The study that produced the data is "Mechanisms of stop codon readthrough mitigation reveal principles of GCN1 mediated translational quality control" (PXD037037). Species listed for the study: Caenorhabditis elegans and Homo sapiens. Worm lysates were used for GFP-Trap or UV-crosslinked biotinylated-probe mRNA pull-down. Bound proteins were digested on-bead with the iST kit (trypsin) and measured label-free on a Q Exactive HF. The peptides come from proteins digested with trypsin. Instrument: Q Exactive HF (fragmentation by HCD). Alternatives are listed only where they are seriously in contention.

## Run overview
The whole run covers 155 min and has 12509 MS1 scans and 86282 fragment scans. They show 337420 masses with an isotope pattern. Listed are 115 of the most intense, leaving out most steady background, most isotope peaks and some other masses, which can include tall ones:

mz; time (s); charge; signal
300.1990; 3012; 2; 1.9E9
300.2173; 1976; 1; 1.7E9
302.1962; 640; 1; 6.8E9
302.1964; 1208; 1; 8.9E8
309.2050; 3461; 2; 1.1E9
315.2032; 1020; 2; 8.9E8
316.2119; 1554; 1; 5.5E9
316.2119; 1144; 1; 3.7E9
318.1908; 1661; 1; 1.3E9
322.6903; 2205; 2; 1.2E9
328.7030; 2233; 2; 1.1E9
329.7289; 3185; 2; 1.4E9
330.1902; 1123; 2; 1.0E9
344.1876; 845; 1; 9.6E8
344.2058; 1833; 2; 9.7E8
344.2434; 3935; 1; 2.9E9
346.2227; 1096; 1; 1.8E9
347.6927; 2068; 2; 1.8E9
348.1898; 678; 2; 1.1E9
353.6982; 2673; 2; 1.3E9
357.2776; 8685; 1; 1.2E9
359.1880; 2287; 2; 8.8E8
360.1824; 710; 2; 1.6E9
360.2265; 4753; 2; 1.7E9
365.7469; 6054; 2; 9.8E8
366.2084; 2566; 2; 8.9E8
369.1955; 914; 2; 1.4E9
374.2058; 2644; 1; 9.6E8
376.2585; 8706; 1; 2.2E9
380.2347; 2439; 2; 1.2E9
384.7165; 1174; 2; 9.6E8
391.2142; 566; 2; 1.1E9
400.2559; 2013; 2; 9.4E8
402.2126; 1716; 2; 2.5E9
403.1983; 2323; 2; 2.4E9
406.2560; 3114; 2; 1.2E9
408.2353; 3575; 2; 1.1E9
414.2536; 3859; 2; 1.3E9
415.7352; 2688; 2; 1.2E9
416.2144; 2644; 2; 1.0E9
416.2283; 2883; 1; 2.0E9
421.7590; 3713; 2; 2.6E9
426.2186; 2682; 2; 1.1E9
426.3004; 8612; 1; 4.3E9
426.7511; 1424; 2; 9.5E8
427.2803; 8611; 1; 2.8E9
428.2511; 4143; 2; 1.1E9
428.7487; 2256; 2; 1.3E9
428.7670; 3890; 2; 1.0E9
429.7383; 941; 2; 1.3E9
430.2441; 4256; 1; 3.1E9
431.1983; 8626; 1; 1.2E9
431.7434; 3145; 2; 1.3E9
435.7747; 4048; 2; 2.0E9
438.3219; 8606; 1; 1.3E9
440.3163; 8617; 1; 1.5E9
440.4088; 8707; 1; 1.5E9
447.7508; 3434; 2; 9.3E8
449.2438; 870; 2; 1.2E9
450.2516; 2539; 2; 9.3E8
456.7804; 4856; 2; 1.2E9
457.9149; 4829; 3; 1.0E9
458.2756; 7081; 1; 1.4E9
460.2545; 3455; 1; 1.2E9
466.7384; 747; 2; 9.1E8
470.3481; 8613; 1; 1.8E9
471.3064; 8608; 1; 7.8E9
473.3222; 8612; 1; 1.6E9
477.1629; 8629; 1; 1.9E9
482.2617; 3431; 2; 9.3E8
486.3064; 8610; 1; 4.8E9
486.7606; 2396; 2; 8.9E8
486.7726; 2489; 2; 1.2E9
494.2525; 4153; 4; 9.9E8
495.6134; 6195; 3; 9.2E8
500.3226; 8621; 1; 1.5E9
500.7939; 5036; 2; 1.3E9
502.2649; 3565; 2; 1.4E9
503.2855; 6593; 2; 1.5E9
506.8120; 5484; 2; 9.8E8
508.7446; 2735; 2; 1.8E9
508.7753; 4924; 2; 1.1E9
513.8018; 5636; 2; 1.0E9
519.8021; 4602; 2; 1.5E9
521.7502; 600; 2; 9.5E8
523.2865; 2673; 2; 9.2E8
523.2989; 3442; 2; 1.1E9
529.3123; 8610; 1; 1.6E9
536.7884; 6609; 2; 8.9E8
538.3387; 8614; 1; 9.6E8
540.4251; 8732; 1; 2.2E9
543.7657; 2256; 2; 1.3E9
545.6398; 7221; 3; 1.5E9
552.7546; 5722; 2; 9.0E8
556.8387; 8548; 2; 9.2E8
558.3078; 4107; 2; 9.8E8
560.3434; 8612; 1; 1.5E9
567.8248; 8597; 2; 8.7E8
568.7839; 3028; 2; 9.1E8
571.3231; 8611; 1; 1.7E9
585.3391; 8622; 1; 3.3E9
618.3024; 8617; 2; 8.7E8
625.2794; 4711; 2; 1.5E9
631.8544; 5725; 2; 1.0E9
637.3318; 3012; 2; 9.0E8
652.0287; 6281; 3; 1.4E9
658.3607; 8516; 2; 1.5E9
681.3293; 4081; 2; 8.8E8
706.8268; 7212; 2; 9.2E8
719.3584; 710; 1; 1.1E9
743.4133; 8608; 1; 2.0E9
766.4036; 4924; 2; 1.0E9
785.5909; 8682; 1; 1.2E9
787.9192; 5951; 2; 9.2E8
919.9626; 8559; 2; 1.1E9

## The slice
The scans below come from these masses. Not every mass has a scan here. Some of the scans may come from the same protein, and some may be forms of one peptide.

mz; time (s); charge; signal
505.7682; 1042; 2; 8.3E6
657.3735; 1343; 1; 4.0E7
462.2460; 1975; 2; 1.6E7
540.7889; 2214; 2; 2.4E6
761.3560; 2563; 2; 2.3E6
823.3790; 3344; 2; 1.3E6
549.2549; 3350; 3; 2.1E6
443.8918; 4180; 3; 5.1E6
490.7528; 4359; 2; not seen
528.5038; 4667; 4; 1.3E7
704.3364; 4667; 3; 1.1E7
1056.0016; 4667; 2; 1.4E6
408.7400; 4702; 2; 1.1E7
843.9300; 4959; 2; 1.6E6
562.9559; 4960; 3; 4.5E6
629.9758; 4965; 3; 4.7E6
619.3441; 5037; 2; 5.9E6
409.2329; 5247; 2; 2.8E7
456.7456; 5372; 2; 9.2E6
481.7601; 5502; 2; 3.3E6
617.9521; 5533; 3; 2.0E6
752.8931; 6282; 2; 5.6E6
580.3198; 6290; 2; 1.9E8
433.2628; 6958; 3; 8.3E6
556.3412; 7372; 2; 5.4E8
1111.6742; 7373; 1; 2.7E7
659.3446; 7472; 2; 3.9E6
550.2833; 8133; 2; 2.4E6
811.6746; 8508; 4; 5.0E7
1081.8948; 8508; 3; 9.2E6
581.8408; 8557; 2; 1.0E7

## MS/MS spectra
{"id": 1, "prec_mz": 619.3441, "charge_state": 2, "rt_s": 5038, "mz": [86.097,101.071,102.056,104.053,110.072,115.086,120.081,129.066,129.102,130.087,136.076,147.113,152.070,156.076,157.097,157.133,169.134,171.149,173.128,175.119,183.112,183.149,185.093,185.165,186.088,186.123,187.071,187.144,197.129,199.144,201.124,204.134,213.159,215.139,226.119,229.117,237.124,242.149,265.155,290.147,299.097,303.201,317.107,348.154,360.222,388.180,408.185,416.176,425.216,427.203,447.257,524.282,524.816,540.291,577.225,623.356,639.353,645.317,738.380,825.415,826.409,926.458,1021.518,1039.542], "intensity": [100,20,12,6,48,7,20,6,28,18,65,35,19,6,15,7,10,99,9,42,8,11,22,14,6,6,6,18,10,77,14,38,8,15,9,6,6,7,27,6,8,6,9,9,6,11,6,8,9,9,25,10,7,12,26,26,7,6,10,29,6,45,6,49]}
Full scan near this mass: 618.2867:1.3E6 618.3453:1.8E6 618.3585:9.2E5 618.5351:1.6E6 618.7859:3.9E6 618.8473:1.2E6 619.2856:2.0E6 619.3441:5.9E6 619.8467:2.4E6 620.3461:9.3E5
Candidates, best first:
1. VVLTSDVVYSR | very strong
Ions assigned: {"175.119": "y1+", "425.216": "y3+", "524.282": "y4+", "623.356": "y5+", "738.380": "y6+", "825.415": "y7+", "926.458": "y8+", "1039.542": "y9+", "199.144": "b2+", "408.185": "y3-NH3+", "171.149": "a2+", "185.165": "internal-VL-CO", "187.144": "internal-LT-CO", "197.129": "internal-LT-H2O", "213.159": "internal-VL", "215.139": "internal-LT", "86.097": "Imm-L/I", "136.076": "Imm-Y"}

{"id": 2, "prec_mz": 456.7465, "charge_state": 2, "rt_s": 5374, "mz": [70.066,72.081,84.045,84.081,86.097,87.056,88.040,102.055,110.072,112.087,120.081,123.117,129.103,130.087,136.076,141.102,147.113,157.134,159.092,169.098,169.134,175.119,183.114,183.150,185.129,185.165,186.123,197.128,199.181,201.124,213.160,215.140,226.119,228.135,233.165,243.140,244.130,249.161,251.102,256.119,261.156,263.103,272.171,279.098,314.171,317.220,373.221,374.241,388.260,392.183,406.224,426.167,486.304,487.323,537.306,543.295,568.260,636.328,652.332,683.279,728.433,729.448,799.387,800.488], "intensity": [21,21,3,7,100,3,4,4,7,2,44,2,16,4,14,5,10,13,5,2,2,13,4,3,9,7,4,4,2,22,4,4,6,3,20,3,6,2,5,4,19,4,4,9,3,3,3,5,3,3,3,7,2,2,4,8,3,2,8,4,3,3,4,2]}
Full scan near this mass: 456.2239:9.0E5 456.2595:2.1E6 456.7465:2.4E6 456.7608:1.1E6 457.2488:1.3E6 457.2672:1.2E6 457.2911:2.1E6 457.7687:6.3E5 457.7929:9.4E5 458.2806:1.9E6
Candidates, best first:
1. LFDYLNK | strong
Ions assigned: {"147.113": "y1+", "374.241": "y3+", "537.306": "y4+", "799.387": "y6+", "261.156": "b2+", "652.332": "b5+", "129.103": "y1-H2O+", "130.087": "y1-NH3+", "244.130": "y2-NH3+", "233.165": "a2+", "228.135": "internal-LN", "251.102": "internal-DY-CO", "263.103": "internal-FD", "279.098": "internal-DY", "392.183": "internal-DYL", "426.167": "internal-FDY", "84.081": "Imm-K-NH3", "86.097": "Imm-L/I", "87.056": "Imm-N", "88.040": "Imm-D", "120.081": "Imm-F", "136.076": "Imm-Y"}

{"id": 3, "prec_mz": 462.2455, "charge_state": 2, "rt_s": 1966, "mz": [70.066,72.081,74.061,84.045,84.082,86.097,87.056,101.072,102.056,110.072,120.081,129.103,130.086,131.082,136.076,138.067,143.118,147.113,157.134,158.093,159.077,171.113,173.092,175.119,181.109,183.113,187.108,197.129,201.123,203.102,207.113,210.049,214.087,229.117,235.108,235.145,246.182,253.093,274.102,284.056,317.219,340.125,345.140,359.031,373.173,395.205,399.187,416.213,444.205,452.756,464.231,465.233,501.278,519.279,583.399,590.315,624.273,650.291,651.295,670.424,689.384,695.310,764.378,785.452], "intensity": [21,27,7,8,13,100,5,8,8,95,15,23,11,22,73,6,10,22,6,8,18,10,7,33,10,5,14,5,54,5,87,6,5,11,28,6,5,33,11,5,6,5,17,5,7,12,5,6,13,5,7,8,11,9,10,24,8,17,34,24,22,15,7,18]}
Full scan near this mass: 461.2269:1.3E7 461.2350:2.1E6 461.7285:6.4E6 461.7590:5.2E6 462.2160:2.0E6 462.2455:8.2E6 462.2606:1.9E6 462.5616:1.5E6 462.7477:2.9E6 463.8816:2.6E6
Candidates, best first:
1. AYVASDAVK | strong
Ions assigned: {"147.113": "y1+", "246.182": "y2+", "317.219": "y3+", "519.279": "y5+", "590.315": "y6+", "689.384": "y7+", "235.108": "b2+", "129.103": "y1-H2O+", "130.086": "y1-NH3+", "207.113": "a2+", "274.102": "internal-ASD", "345.140": "internal-ASDA", "373.173": "internal-VASD", "72.081": "Imm-V", "84.082": "Imm-K-NH3", "136.076": "Imm-Y"}

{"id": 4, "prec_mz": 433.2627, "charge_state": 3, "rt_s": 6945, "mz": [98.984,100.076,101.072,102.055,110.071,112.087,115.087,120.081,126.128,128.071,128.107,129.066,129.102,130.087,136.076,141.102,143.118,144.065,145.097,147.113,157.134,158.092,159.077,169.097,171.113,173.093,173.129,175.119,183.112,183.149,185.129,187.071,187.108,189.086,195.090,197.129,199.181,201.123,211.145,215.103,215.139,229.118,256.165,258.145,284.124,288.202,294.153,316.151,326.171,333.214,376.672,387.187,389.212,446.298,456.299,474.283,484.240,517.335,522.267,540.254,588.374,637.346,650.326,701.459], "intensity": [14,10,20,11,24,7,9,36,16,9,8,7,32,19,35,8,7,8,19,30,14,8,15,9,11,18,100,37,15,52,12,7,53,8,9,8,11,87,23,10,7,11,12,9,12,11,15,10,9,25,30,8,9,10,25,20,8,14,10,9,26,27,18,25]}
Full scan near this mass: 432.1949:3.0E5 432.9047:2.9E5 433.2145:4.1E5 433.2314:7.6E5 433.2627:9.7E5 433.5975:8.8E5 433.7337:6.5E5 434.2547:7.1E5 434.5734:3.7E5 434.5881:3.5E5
Candidates, best first:
1. TVDAPILAAIK[+58.0055]K | moderate
Ions assigned: {"147.113": "y1+", "333.214": "y2+", "446.298": "y3+", "517.335": "y4+", "588.374": "y5+", "701.459": "y6+", "456.299": "y8++", "201.123": "b2+", "316.151": "b3+", "387.187": "b4+", "484.240": "b5+", "129.102": "y1-H2O+", "130.087": "y1-NH3+", "215.139": "y3-NH3++", "183.112": "b2-H2O+", "173.129": "a2+", "256.165": "internal-LAA", "284.124": "internal-DAP"}

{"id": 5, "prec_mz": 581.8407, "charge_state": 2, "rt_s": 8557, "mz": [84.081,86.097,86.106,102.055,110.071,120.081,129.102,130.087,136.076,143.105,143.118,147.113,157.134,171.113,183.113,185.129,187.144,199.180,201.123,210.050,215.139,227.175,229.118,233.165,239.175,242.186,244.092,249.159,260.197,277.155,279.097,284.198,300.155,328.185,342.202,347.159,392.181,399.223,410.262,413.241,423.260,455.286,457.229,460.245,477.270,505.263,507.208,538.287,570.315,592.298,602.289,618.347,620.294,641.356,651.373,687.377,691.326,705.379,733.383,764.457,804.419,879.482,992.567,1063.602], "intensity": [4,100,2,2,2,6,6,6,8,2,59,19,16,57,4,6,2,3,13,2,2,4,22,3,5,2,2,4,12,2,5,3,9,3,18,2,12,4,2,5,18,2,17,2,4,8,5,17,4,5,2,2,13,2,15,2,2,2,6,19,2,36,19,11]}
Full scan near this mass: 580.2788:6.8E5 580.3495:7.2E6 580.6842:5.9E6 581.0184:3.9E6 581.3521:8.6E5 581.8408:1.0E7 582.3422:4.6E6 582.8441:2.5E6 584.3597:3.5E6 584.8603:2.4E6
Candidates, best first:
1. VAIDLLDYIK | very strong
Ions assigned: {"147.113": "y1+", "260.197": "y2+", "423.260": "y3+", "538.287": "y4+", "651.373": "y5+", "764.457": "y6+", "879.482": "y7+", "992.567": "y8+", "1063.602": "y9+", "171.113": "b2+", "284.198": "b3+", "399.223": "b4+", "129.102": "y1-H2O+", "130.087": "y1-NH3+", "242.186": "y2-H2O+", "143.118": "a2+", "157.134": "internal-AI-CO", "185.129": "internal-AI", "199.180": "internal-LL-CO", "201.123": "internal-ID-CO", "227.175": "internal-LL", "229.118": "internal-ID", "249.159": "internal-YI-CO", "277.155": "internal-YI", "279.097": "internal-DY", "300.155": "internal-AID", "342.202": "internal-IDL", "392.181": "internal-LDY", "413.241": "internal-AIDL", "455.286": "internal-IDLL", "457.229": "internal-DLLD", "505.263": "internal-LLDY", "84.081": "Imm-K-NH3", "86.097": "Imm-L/I", "136.076": "Imm-Y"}

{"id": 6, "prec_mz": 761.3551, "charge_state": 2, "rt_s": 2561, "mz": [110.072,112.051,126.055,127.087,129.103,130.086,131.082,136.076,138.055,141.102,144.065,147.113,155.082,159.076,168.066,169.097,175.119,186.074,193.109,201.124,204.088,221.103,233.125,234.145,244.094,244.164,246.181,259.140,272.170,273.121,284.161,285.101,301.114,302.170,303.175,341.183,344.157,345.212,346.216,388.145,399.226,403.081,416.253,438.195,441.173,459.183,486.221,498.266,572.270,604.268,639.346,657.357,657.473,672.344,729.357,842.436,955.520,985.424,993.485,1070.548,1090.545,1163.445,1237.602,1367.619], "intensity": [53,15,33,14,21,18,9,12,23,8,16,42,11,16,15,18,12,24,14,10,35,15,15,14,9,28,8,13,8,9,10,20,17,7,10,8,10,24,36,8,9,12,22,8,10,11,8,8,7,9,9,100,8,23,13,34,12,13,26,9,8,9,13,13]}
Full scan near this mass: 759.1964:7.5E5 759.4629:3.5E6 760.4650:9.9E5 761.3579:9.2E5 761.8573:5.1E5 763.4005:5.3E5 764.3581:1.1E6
Candidates, best first:
1. HM[+15.9949]FASSNNEELVK | strong
Ions assigned: {"147.113": "y1+", "246.181": "y2+", "1090.545": "y10+", "1237.602": "y11+", "285.101": "b2+", "1163.445": "b10+", "129.103": "y1-H2O+", "130.086": "y1-NH3+", "1367.619": "y12-NH3+", "221.103": "b2-CH4SO+", "729.357": "precursor-CH4SO++", "110.072": "Imm-H"}

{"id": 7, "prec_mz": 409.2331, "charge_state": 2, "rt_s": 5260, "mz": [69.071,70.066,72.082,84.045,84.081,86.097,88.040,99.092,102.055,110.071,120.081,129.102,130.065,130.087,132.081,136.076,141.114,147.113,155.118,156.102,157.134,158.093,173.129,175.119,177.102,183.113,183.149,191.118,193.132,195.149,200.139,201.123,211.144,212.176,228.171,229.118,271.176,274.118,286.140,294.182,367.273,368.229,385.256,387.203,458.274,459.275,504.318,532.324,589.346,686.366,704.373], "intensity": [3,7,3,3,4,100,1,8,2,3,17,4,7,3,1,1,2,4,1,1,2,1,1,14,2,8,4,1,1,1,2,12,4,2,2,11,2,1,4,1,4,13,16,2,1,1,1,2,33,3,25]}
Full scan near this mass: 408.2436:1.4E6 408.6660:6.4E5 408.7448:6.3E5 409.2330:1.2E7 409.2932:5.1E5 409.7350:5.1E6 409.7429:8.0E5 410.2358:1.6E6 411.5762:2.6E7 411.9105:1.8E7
Candidates, best first:
1. IN[+0.9840]GFPLR | very strong
Ions assigned: {"175.119": "y1+", "385.256": "y3+", "532.324": "y4+", "589.346": "y5+", "704.373": "y6+", "229.118": "b2+", "286.140": "b3+", "158.093": "y1-NH3+", "271.176": "y2-NH3+", "368.229": "y3-NH3+", "201.123": "a2+", "183.149": "internal-PL-CO", "211.144": "internal-PL", "70.066": "Imm-P", "86.097": "Imm-L/I", "120.081": "Imm-F"}

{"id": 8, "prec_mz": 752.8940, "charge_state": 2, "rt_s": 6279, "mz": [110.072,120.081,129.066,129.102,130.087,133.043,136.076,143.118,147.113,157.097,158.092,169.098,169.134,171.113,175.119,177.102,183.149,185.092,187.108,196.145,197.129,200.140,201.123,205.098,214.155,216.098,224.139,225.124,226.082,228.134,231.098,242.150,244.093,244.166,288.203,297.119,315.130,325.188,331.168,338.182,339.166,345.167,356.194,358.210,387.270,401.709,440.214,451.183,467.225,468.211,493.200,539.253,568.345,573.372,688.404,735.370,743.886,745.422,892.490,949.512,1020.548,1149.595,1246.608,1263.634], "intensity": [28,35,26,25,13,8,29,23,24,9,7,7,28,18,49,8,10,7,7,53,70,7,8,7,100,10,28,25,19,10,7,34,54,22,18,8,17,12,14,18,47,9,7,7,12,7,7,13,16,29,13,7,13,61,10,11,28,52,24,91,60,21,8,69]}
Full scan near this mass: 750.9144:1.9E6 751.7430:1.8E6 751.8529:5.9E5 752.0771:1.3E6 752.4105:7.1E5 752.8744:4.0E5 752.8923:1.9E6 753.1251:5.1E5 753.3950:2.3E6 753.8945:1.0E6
Candidates, best first:
1. QINEAGFGDSVVLR | very strong
Ions assigned: {"175.119": "y1+", "288.203": "y2+", "387.270": "y3+", "573.372": "y5+", "688.404": "y6+", "745.422": "y7+", "892.490": "y8+", "949.512": "y9+", "1020.548": "y10+", "1149.595": "y11+", "1263.634": "y12+", "242.150": "b2+", "356.194": "b3+", "158.092": "y1-NH3+", "1246.608": "y12-NH3+", "224.139": "b2-H2O+", "225.124": "b2-NH3+", "338.182": "b3-H2O+", "339.166": "b3-NH3+", "467.225": "b4-H2O+", "468.211": "b4-NH3+", "214.155": "a2+", "743.886": "precursor-H2O++", "129.066": "internal-AG", "169.098": "internal-SV-H2O", "177.102": "internal-GF-CO", "187.108": "internal-SV", "200.140": "internal-IN-CO", "205.098": "internal-GF", "216.098": "internal-NE-CO", "226.082": "internal-NE-H2O", "228.134": "internal-IN", "244.093": "internal-NE", "297.119": "internal-NEA-H2O", "315.130": "internal-NEA", "120.081": "Imm-F"}

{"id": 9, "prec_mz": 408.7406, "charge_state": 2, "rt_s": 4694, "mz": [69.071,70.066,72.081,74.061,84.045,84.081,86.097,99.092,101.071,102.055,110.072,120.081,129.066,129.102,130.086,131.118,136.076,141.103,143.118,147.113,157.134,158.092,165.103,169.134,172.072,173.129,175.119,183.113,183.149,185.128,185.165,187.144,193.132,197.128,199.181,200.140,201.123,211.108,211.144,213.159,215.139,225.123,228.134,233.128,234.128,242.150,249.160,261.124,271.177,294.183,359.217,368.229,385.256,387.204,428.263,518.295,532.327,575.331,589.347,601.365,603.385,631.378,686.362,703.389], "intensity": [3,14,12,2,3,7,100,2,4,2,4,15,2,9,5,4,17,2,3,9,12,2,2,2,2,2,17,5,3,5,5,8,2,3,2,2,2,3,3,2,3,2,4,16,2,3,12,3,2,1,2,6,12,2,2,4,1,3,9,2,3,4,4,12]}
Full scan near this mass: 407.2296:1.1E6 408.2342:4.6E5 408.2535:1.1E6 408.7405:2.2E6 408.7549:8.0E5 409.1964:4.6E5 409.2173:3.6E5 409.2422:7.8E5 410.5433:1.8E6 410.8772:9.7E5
Against scan 7, the neutral mass is about 0.99 Da lighter. Shared peaks include that scan's y1+, y3+, y4+ and y5+. Shifted by that mass: scan 7's b2+ to 228.134, y6+ to 703.389.
Candidates, best first:
1. INGFPLR | very strong
Ions assigned: {"175.119": "y1+", "385.256": "y3+", "532.327": "y4+", "589.347": "y5+", "703.389": "y6+", "228.134": "b2+", "158.092": "y1-NH3+", "271.177": "y2-NH3+", "368.229": "y3-NH3+", "686.362": "y6-NH3+", "211.108": "b2-NH3+", "200.140": "a2+", "172.072": "internal-NG", "183.149": "internal-PL-CO", "211.144": "internal-PL", "70.066": "Imm-P", "86.097": "Imm-L/I", "120.081": "Imm-F"}

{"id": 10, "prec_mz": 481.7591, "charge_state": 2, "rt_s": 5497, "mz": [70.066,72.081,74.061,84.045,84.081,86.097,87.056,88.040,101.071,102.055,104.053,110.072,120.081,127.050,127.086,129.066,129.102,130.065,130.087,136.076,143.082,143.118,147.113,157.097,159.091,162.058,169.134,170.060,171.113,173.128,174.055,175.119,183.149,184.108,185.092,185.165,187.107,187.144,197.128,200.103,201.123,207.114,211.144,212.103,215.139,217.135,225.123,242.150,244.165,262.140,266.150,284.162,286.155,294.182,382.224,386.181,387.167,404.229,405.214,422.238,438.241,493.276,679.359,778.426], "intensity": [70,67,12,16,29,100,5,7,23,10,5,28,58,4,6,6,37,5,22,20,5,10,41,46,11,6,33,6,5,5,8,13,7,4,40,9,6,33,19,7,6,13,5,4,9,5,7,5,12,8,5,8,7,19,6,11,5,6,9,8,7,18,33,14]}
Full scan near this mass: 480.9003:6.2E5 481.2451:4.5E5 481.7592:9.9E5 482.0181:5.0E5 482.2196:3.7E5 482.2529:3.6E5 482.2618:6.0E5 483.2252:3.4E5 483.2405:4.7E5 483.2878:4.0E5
Candidates, best first:
1. SPVWAQFK | very strong
Ions assigned: {"147.113": "y1+", "294.182": "y2+", "422.238": "y3+", "493.276": "y4+", "679.359": "y5+", "778.426": "y6+", "438.241": "y7++", "185.092": "b2+", "284.162": "b3+", "129.102": "y1-H2O+", "130.087": "y1-NH3+", "404.229": "y3-H2O+", "405.214": "y3-NH3+", "266.150": "b3-H2O+", "157.097": "a2+", "169.134": "internal-PV-CO", "197.128": "internal-PV", "200.103": "internal-AQ", "286.155": "internal-VW", "386.181": "internal-WAQ", "70.066": "Imm-P", "72.081": "Imm-V", "84.045": "Imm-Q-NH3", "84.081": "Imm-K-NH3", "101.071": "Imm-Q", "120.081": "Imm-F", "159.091": "Imm-W"}

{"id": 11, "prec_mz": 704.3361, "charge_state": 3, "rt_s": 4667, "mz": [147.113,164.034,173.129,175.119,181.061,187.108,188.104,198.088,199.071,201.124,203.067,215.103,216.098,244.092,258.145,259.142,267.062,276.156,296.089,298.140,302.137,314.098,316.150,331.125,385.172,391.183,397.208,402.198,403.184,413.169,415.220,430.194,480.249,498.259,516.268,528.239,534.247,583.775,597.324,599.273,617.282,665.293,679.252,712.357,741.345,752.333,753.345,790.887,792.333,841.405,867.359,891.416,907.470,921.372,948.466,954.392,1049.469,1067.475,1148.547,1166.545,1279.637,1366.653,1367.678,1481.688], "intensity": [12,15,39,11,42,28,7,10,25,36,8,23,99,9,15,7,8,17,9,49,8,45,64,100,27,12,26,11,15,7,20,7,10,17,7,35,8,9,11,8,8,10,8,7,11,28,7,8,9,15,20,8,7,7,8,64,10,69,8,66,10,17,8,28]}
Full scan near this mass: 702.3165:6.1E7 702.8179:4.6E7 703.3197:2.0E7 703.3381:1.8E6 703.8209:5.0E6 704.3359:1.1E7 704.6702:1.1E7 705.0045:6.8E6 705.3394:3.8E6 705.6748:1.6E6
Candidates, best first:
1. SQDVTVDSIVLSDSHHDEK | very strong
Ions assigned: {"147.113": "y1+", "276.156": "y2+", "391.183": "y3+", "528.239": "y4+", "752.333": "y6+", "867.359": "y7+", "954.392": "y8+", "1067.475": "y9+", "534.247": "y9++", "1166.545": "y10+", "583.775": "y10++", "1279.637": "y11+", "1366.653": "y12+", "1481.688": "y13+", "741.345": "y13++", "790.887": "y14++", "841.405": "y15++", "216.098": "b2+", "331.125": "b3+", "430.194": "b4+", "258.145": "y2-H2O+", "1049.469": "y9-H2O+", "198.088": "b2-H2O+", "199.071": "b2-NH3+", "314.098": "b3-NH3+", "413.169": "b4-NH3+", "188.104": "a2+", "402.198": "a4+", "173.129": "internal-VT-CO", "187.108": "internal-DV-CO", "201.124": "internal-VT", "203.067": "internal-DS", "215.103": "internal-DV", "244.092": "internal-QD", "298.140": "internal-DVT-H2O", "302.137": "internal-VDS", "316.150": "internal-DVT", "403.184": "internal-TVDS", "415.220": "internal-DVTV"}

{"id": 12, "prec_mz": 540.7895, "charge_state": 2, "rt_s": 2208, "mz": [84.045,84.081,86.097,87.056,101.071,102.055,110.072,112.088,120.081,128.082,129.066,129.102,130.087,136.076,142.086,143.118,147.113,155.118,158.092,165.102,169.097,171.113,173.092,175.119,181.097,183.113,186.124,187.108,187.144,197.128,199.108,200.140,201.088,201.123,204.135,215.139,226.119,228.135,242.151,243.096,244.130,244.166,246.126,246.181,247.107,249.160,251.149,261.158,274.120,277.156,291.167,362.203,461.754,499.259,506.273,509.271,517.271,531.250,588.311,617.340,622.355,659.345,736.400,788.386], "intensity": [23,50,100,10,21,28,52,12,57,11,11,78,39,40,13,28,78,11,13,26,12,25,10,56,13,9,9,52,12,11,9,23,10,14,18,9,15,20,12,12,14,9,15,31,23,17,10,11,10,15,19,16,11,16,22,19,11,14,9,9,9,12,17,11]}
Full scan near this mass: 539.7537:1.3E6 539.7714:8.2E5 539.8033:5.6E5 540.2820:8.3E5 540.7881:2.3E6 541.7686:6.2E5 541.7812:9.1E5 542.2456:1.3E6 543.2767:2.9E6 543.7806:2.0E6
Candidates, best first:
1. TGK[+58.0055]NIFASGK | moderate
Ions assigned: {"147.113": "y1+", "204.135": "y2+", "291.167": "y3+", "362.203": "y4+", "509.271": "y5+", "622.355": "y6+", "736.400": "y7+", "461.754": "y8++", "129.102": "y1-H2O+", "130.087": "y1-NH3+", "186.124": "y2-H2O+", "187.108": "y2-NH3+", "84.081": "Imm-K-NH3", "86.097": "Imm-L/I", "87.056": "Imm-N", "120.081": "Imm-F"}

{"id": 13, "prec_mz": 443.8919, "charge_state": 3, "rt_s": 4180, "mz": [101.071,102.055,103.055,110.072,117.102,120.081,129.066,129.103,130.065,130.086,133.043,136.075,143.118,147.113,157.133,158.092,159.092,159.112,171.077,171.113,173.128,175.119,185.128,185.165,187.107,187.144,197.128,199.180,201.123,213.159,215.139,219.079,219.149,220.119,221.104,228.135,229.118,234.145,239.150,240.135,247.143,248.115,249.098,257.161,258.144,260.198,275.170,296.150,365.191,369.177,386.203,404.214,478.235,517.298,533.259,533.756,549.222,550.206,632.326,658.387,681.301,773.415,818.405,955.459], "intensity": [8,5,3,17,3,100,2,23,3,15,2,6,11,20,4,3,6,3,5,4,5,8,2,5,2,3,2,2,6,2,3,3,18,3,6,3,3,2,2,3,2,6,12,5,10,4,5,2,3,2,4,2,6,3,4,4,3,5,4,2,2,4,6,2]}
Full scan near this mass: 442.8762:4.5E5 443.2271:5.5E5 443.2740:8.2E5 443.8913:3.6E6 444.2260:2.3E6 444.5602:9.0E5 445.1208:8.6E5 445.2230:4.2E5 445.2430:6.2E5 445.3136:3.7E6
Candidates, best first:
1. FVQHWDLEQK | very strong
Ions assigned: {"147.113": "y1+", "275.170": "y2+", "404.214": "y3+", "517.298": "y4+", "632.326": "y5+", "818.405": "y6+", "955.459": "y7+", "478.235": "y7++", "247.143": "b2+", "129.103": "y1-H2O+", "130.086": "y1-NH3+", "257.161": "y2-H2O+", "258.144": "y2-NH3+", "386.203": "y3-H2O+", "533.259": "y8-H2O++", "533.756": "y8-NH3++", "219.149": "a2+", "201.123": "internal-DL-CO", "228.135": "internal-VQ", "229.118": "internal-DL", "365.191": "internal-VQH", "101.071": "Imm-Q", "102.055": "Imm-E", "110.072": "Imm-H", "120.081": "Imm-F", "159.092": "Imm-W"}

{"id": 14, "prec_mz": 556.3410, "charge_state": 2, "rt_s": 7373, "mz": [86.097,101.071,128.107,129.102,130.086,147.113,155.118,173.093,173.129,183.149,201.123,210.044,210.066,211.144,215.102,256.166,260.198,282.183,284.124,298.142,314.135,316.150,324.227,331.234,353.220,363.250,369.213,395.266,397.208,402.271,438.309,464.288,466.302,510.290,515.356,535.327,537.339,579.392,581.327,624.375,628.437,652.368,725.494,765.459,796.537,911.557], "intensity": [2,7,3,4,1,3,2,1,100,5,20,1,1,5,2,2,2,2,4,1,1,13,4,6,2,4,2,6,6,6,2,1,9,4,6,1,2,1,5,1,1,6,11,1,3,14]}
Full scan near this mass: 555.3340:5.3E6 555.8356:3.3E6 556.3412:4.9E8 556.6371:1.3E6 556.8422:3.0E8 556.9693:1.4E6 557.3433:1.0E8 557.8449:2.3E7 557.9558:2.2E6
Candidates, best first:
1. TVDAPILAAIK | very strong
Ions assigned: {"147.113": "y1+", "260.198": "y2+", "331.234": "y3+", "402.271": "y4+", "515.356": "y5+", "628.437": "y6+", "725.494": "y7+", "363.250": "y7++", "796.537": "y8+", "911.557": "y9+", "201.123": "b2+", "316.150": "b3+", "129.102": "y1-H2O+", "130.086": "y1-NH3+", "298.142": "b3-H2O+", "173.129": "a2+", "183.149": "internal-PI-CO", "211.144": "internal-PI", "215.102": "internal-VD", "256.166": "internal-LAA", "282.183": "internal-API", "284.124": "internal-DAP", "324.227": "internal-PIL", "395.266": "internal-APIL", "397.208": "internal-DAPI", "466.302": "internal-PILAA", "579.392": "internal-PILAAI", "86.097": "Imm-L/I"}

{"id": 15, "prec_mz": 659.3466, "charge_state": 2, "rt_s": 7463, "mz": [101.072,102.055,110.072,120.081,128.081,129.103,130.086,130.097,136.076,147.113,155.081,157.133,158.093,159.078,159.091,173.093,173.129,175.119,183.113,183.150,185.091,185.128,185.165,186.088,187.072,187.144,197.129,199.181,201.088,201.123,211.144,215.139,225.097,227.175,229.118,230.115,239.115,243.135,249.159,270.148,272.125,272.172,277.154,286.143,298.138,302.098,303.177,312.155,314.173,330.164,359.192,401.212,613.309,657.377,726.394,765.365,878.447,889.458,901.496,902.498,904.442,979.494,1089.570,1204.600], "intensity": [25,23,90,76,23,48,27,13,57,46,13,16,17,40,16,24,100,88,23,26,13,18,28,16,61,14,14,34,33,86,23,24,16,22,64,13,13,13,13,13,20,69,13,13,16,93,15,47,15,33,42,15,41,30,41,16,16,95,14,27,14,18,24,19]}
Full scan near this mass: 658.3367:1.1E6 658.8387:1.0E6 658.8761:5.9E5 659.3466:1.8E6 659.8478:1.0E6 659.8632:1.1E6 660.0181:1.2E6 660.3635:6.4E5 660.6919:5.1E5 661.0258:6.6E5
Candidates, best first:
1. IDTVYLYQFR | very strong
Ions assigned: {"175.119": "y1+", "613.309": "y4+", "726.394": "y5+", "889.458": "y6+", "1089.570": "y8+", "1204.600": "y9+", "229.118": "b2+", "330.164": "b3+", "158.093": "y1-NH3+", "312.155": "b3-H2O+", "201.123": "a2+", "101.072": "Imm-Q", "120.081": "Imm-F", "136.076": "Imm-Y"}

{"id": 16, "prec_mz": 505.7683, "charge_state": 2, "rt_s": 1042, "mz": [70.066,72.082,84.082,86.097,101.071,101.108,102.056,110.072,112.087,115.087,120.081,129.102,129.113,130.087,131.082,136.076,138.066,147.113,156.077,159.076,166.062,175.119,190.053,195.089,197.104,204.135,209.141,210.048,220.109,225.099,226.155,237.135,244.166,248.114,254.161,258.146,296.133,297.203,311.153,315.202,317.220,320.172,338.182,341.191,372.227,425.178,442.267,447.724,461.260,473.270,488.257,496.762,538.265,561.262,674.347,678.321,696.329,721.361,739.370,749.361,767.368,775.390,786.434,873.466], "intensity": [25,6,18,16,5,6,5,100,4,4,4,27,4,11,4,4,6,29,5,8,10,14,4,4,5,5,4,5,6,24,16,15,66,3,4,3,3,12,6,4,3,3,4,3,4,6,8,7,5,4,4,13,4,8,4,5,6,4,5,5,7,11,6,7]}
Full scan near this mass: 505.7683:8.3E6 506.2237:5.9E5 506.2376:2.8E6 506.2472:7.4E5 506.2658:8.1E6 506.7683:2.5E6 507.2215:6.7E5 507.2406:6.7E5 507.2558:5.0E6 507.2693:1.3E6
Candidates, best first:
1. HSAELTGAPK | very strong
Ions assigned: {"147.113": "y1+", "244.166": "y2+", "315.202": "y3+", "372.227": "y4+", "473.270": "y5+", "786.434": "y8+", "873.466": "y9+", "225.099": "b2+", "296.133": "b3+", "425.178": "b4+", "538.265": "b5+", "696.329": "b7+", "767.368": "b8+", "129.102": "y1-H2O+", "130.087": "y1-NH3+", "226.155": "y2-H2O+", "311.153": "b6-H2O++", "678.321": "b7-H2O+", "749.361": "b8-H2O+", "197.104": "a2+", "739.370": "a8+", "496.762": "precursor-H2O++", "131.082": "internal-SA-CO", "159.076": "internal-SA", "70.066": "Imm-P", "84.082": "Imm-K-NH3", "86.097": "Imm-L/I", "101.108": "Imm-K", "102.056": "Imm-E", "110.072": "Imm-H"}

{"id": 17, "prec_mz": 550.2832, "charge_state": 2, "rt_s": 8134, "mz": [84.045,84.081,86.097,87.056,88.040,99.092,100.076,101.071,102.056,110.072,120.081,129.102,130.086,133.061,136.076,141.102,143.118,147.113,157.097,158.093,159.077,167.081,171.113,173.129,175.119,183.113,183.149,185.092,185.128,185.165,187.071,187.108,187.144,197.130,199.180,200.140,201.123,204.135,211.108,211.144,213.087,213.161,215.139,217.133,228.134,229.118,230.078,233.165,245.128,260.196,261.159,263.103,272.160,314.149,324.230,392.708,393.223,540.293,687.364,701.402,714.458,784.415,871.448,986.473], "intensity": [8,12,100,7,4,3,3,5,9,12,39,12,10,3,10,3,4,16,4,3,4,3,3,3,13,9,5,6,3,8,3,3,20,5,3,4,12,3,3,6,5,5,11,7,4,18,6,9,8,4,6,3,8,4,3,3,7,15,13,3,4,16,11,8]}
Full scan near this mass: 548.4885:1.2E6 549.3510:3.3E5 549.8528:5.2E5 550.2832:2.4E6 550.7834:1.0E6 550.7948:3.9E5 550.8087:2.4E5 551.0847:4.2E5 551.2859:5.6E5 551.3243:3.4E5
Candidates, best first:
1. IDSPFFFAR | very strong
Ions assigned: {"175.119": "y1+", "393.223": "y3+", "540.293": "y4+", "687.364": "y5+", "784.415": "y6+", "392.708": "y6++", "871.448": "y7+", "986.473": "y8+", "229.118": "b2+", "158.093": "y1-NH3+", "211.108": "b2-H2O+", "201.123": "a2+", "157.097": "internal-SP-CO", "167.081": "internal-SP-H2O", "185.092": "internal-SP", "217.133": "internal-PF-CO", "245.128": "internal-PF", "86.097": "Imm-L/I", "88.040": "Imm-D", "120.081": "Imm-F"}

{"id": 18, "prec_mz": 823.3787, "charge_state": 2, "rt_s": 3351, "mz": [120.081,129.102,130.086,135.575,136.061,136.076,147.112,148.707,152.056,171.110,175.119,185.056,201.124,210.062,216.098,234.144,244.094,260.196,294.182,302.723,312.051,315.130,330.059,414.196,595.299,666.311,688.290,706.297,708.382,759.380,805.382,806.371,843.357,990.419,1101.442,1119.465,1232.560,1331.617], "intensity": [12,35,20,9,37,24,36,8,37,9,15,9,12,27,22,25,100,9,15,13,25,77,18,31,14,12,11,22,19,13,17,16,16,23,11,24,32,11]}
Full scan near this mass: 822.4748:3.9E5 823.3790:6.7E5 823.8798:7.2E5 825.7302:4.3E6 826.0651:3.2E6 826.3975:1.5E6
Candidates, best first:
1. NEAVLEFHQNDDSK | very strong
Ions assigned: {"147.112": "y1+", "234.144": "y2+", "706.297": "y6+", "843.357": "y7+", "990.419": "y8+", "1119.465": "y9+", "1232.560": "y10+", "1331.617": "y11+", "666.311": "y11++", "244.094": "b2+", "315.130": "b3+", "414.196": "b4+", "129.102": "y1-H2O+", "130.086": "y1-NH3+", "688.290": "y6-H2O+", "216.098": "a2+", "171.110": "internal-AV", "120.081": "Imm-F"}

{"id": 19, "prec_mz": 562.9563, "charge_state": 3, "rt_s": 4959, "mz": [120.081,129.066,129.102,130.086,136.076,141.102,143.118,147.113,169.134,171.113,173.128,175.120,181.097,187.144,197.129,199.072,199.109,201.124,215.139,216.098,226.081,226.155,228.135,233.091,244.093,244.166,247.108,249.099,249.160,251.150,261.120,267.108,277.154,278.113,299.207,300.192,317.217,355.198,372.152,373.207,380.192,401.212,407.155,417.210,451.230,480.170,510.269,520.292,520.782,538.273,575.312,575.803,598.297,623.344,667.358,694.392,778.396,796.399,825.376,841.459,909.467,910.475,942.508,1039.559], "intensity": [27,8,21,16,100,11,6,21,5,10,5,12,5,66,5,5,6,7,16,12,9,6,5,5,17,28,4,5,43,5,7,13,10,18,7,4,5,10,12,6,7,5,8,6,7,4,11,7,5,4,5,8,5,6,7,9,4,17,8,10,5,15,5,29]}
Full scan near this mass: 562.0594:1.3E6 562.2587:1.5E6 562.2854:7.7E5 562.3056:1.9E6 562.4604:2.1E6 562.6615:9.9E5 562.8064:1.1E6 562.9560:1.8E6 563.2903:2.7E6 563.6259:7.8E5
Candidates, best first:
1. IYNEQPTFALHEPK | very strong
Ions assigned: {"147.113": "y1+", "244.166": "y2+", "373.207": "y3+", "510.269": "y4+", "623.344": "y5+", "694.392": "y6+", "841.459": "y7+", "942.508": "y8+", "1039.559": "y9+", "277.154": "b2+", "129.102": "y1-H2O+", "130.086": "y1-NH3+", "226.155": "y2-H2O+", "355.198": "y3-H2O+", "575.312": "y10-H2O++", "575.803": "y10-NH3++", "249.160": "a2+", "171.113": "internal-PT-CO", "181.097": "internal-PT-H2O", "199.109": "internal-PT", "216.098": "internal-NE-CO", "226.081": "internal-NE-H2O", "244.093": "internal-NE", "249.099": "internal-HE-H2O", "251.150": "internal-LH", "267.108": "internal-HE", "278.113": "internal-YN", "372.152": "internal-NEQ", "380.192": "internal-LHE", "407.155": "internal-YNE", "451.230": "internal-ALHE", "667.358": "internal-PTFALH", "120.081": "Imm-F", "136.076": "Imm-Y"}

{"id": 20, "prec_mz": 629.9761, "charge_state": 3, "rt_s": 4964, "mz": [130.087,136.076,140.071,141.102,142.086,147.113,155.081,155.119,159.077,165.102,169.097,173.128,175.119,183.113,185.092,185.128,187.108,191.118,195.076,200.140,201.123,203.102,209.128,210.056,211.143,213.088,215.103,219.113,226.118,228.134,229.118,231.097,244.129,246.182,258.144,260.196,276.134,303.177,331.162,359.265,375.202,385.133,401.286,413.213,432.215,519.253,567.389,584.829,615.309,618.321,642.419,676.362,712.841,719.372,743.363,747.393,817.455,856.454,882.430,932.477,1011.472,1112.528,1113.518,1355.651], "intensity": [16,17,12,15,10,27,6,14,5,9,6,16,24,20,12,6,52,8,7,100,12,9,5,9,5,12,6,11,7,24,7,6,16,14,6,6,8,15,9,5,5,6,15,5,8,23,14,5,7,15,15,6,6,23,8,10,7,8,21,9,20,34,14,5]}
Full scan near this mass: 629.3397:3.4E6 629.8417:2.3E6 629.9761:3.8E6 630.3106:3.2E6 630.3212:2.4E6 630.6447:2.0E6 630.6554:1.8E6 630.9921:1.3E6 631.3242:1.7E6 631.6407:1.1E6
Candidates, best first:
1. NIFASGK[+58.0055]TEYTVSEQR | moderate
Ions assigned: {"175.119": "y1+", "303.177": "y2+", "432.215": "y3+", "519.253": "y4+", "618.321": "y5+", "719.372": "y6+", "882.430": "y7+", "1011.472": "y8+", "1112.528": "y9+", "1355.651": "y11+", "228.134": "b2+", "375.202": "b3+", "712.841": "y12-H2O++", "200.140": "a2+", "331.162": "internal-SGK[+58.0055]", "136.076": "Imm-Y"}

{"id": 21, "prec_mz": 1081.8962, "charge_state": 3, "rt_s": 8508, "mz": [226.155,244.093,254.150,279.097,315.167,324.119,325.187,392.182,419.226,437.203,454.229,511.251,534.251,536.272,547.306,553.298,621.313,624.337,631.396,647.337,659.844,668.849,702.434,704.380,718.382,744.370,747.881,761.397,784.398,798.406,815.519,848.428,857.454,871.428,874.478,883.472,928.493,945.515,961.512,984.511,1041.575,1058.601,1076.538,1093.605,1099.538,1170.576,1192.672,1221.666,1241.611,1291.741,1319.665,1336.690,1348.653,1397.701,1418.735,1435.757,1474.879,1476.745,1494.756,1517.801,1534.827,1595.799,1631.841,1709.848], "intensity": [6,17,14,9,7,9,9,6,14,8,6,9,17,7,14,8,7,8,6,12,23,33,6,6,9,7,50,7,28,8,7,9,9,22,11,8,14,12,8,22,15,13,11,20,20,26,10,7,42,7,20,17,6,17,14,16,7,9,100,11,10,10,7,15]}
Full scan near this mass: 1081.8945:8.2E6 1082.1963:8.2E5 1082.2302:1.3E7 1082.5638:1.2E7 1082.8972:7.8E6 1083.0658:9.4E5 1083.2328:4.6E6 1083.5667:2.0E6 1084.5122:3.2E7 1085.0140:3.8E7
Candidates, best first:
1. QDPLVAHLALYDVVNTPGVAADLSHIDSNAK | very strong
Ions assigned: {"419.226": "y4+", "534.251": "y5+", "647.337": "y6+", "784.398": "y7+", "871.428": "y8+", "984.511": "y9+", "1099.538": "y10+", "1170.576": "y11+", "1241.611": "y12+", "621.313": "y12++", "1397.701": "y14+", "1494.756": "y15+", "747.881": "y15++", "1595.799": "y16+", "798.406": "y16++", "1709.848": "y17+", "244.093": "b2+", "454.229": "b4+", "553.298": "b5+", "624.337": "b6+", "761.397": "b7+", "874.478": "b8+", "945.515": "b9+", "1058.601": "b10+", "1221.666": "b11+", "1336.690": "b12+", "668.849": "b12++", "1435.757": "b13+", "718.382": "b13++", "1534.827": "b14+", "315.167": "y3-NH3+", "1476.745": "y15-H2O+", "324.119": "b3-NH3+", "437.203": "b4-NH3+", "536.272": "b5-NH3+", "744.370": "b7-NH3+", "857.454": "b8-NH3+", "928.493": "b9-NH3+", "1041.575": "b10-NH3+", "1319.665": "b12-NH3+", "659.844": "b12-H2O++", "1418.735": "b13-NH3+", "1517.801": "b14-NH3+", "1631.841": "b15-NH3+", "254.150": "internal-PGV", "279.097": "internal-YD", "325.187": "internal-PGVA", "392.182": "internal-LYD", "511.251": "internal-PGVAAD", "631.396": "internal-PLVAHL"}

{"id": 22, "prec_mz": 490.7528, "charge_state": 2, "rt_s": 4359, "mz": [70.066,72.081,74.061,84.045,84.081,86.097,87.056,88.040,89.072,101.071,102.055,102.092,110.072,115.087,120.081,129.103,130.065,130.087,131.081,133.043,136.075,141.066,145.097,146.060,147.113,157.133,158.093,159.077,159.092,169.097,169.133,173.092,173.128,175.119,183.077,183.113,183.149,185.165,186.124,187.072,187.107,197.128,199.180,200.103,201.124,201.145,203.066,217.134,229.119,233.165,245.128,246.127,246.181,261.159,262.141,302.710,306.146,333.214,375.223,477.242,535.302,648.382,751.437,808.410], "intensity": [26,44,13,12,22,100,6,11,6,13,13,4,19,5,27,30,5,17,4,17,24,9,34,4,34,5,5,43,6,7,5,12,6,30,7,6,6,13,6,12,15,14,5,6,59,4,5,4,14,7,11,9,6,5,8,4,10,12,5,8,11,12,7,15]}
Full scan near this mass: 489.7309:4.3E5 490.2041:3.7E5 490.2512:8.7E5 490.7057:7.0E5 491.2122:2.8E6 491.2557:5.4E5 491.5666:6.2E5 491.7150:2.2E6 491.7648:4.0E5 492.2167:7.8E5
Candidates, best first:
1. TAC[+57.0215]LNFVR | very strong
Ions assigned: {"175.119": "y1+", "535.302": "y4+", "648.382": "y5+", "808.410": "y6+", "173.092": "b2+", "158.093": "y1-NH3+", "74.061": "a1+", "145.097": "a2+", "72.081": "Imm-V", "86.097": "Imm-L/I", "87.056": "Imm-N", "120.081": "Imm-F", "133.043": "Imm-C(cam)"}

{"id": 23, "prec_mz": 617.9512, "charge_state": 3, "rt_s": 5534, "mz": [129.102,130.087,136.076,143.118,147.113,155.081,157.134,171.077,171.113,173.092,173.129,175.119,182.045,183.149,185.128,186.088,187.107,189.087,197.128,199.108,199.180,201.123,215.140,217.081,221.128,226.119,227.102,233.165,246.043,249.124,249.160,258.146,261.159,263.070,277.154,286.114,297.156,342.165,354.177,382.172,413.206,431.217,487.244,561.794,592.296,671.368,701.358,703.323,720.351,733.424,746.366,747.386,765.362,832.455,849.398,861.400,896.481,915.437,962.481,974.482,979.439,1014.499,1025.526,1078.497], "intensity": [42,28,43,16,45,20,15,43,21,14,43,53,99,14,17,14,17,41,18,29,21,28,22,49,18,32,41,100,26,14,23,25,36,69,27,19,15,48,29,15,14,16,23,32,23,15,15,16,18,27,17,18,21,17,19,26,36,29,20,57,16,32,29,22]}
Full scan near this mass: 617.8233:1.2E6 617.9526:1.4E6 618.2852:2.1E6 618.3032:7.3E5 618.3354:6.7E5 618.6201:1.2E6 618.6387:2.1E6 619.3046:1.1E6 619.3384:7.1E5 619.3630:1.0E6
Candidates, best first:
1. DM[+15.9949]LGGNGIVDEYHIM[+15.9949]R | strong
Ions assigned: {"175.119": "y1+", "979.439": "y7+", "1078.497": "y8+", "263.070": "b2+", "915.437": "y7-CH4SO+", "1014.499": "y8-CH4SO+", "136.076": "Imm-Y"}

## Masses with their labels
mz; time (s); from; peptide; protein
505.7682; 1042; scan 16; HSAELTGAPK; rme-8
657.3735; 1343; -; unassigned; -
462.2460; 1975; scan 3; AYVASDAVK; mdh-2
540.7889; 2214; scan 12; TGK[+58.0055]NIFASGK (uncertain); rpl-6, if the peptide is right
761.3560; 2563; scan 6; HM[+15.9949]FASSNNEELVK; rme-8
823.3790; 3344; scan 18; NEAVLEFHQNDDSK; hmg-4
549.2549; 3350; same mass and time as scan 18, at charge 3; NEAVLEFHQNDDSK; hmg-4
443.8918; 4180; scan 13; FVQHWDLEQK; rme-8
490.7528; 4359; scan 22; TAC[+57.0215]LNFVR; Transmembrane protein 53 (Q9TZH8)
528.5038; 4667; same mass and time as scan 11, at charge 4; SQDVTVDSIVLSDSHHDEK; Transmembrane protein 53 (Q9TZH8)
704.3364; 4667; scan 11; SQDVTVDSIVLSDSHHDEK; Transmembrane protein 53 (Q9TZH8)
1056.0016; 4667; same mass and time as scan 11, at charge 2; SQDVTVDSIVLSDSHHDEK; Transmembrane protein 53 (Q9TZH8)
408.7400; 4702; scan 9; INGFPLR; rpl-6
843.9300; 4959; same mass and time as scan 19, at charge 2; IYNEQPTFALHEPK; rme-8
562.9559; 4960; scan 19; IYNEQPTFALHEPK; rme-8
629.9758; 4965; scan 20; NIFASGK[+58.0055]TEYTVSEQR (uncertain); rpl-6, if the peptide is right
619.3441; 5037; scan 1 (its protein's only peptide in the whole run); VVLTSDVVYSR; cids-2 (rests on one peptide)
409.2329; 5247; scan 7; IN[+0.9840]GFPLR; rpl-6
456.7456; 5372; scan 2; LFDYLNK; hmg-4 (or a close relative)
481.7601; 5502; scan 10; SPVWAQFK; rme-8
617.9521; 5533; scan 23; DM[+15.9949]LGGNGIVDEYHIM[+15.9949]R; F54D5.7
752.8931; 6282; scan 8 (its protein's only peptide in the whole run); QINEAGFGDSVVLR; rig-3 (rests on one peptide)
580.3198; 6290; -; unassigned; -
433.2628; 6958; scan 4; TVDAPILAAIK[+58.0055]K (uncertain); rpl-6, if the peptide is right
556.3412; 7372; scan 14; TVDAPILAAIK; rpl-6
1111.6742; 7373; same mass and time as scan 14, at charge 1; TVDAPILAAIK; rpl-6
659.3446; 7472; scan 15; IDTVYLYQFR; cdr-7
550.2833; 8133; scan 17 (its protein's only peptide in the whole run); IDSPFFFAR; CRAL-TRIO domain-containing protein (Q8I4G3) (rests on one peptide)
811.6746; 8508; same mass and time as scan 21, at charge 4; QDPLVAHLALYDVVNTPGVAADLSHIDSNAK; mdh-2
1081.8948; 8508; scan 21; QDPLVAHLALYDVVNTPGVAADLSHIDSNAK; mdh-2
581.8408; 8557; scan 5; VAIDLLDYIK; rme-8

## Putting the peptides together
- Scans 2 and 18: 2 peptides of FACT complex subunit SSRP1-A (hmg-4, P41848). These scans cover residues 143-156 and 416-422 of its 697 residues. 1 of the peptides could also come from a close relative.
- Scans 3 and 21: 2 peptides of Malate dehydrogenase, mitochondrial (mdh-2, O02640). These scans cover residues 50-80 and 279-287 of its 341 residues.
- Scans 5, 6, 10, 13, 16 and 19: 6 peptides of Endocytosis protein RME-8 (rme-8, G5ED36). These scans cover residues 183-195, 720-729, 1710-1723, 1725-1734, 1736-1745 and 2217-2224 of its 2279 residues.
- Scans 7, 9 and 14: 2 peptides of Large ribosomal subunit protein eL6 (rpl-6, P47991). These scans cover residues 109-115 and 178-188 of its 217 residues. Scans 4, 12 and 20 may belong here too.
- Scans 11 and 22: 2 peptides of Transmembrane protein 53 (CELE_T10B11.6, Q9TZH8). These scans cover residues 49-67 and 311-318 of its 325 residues.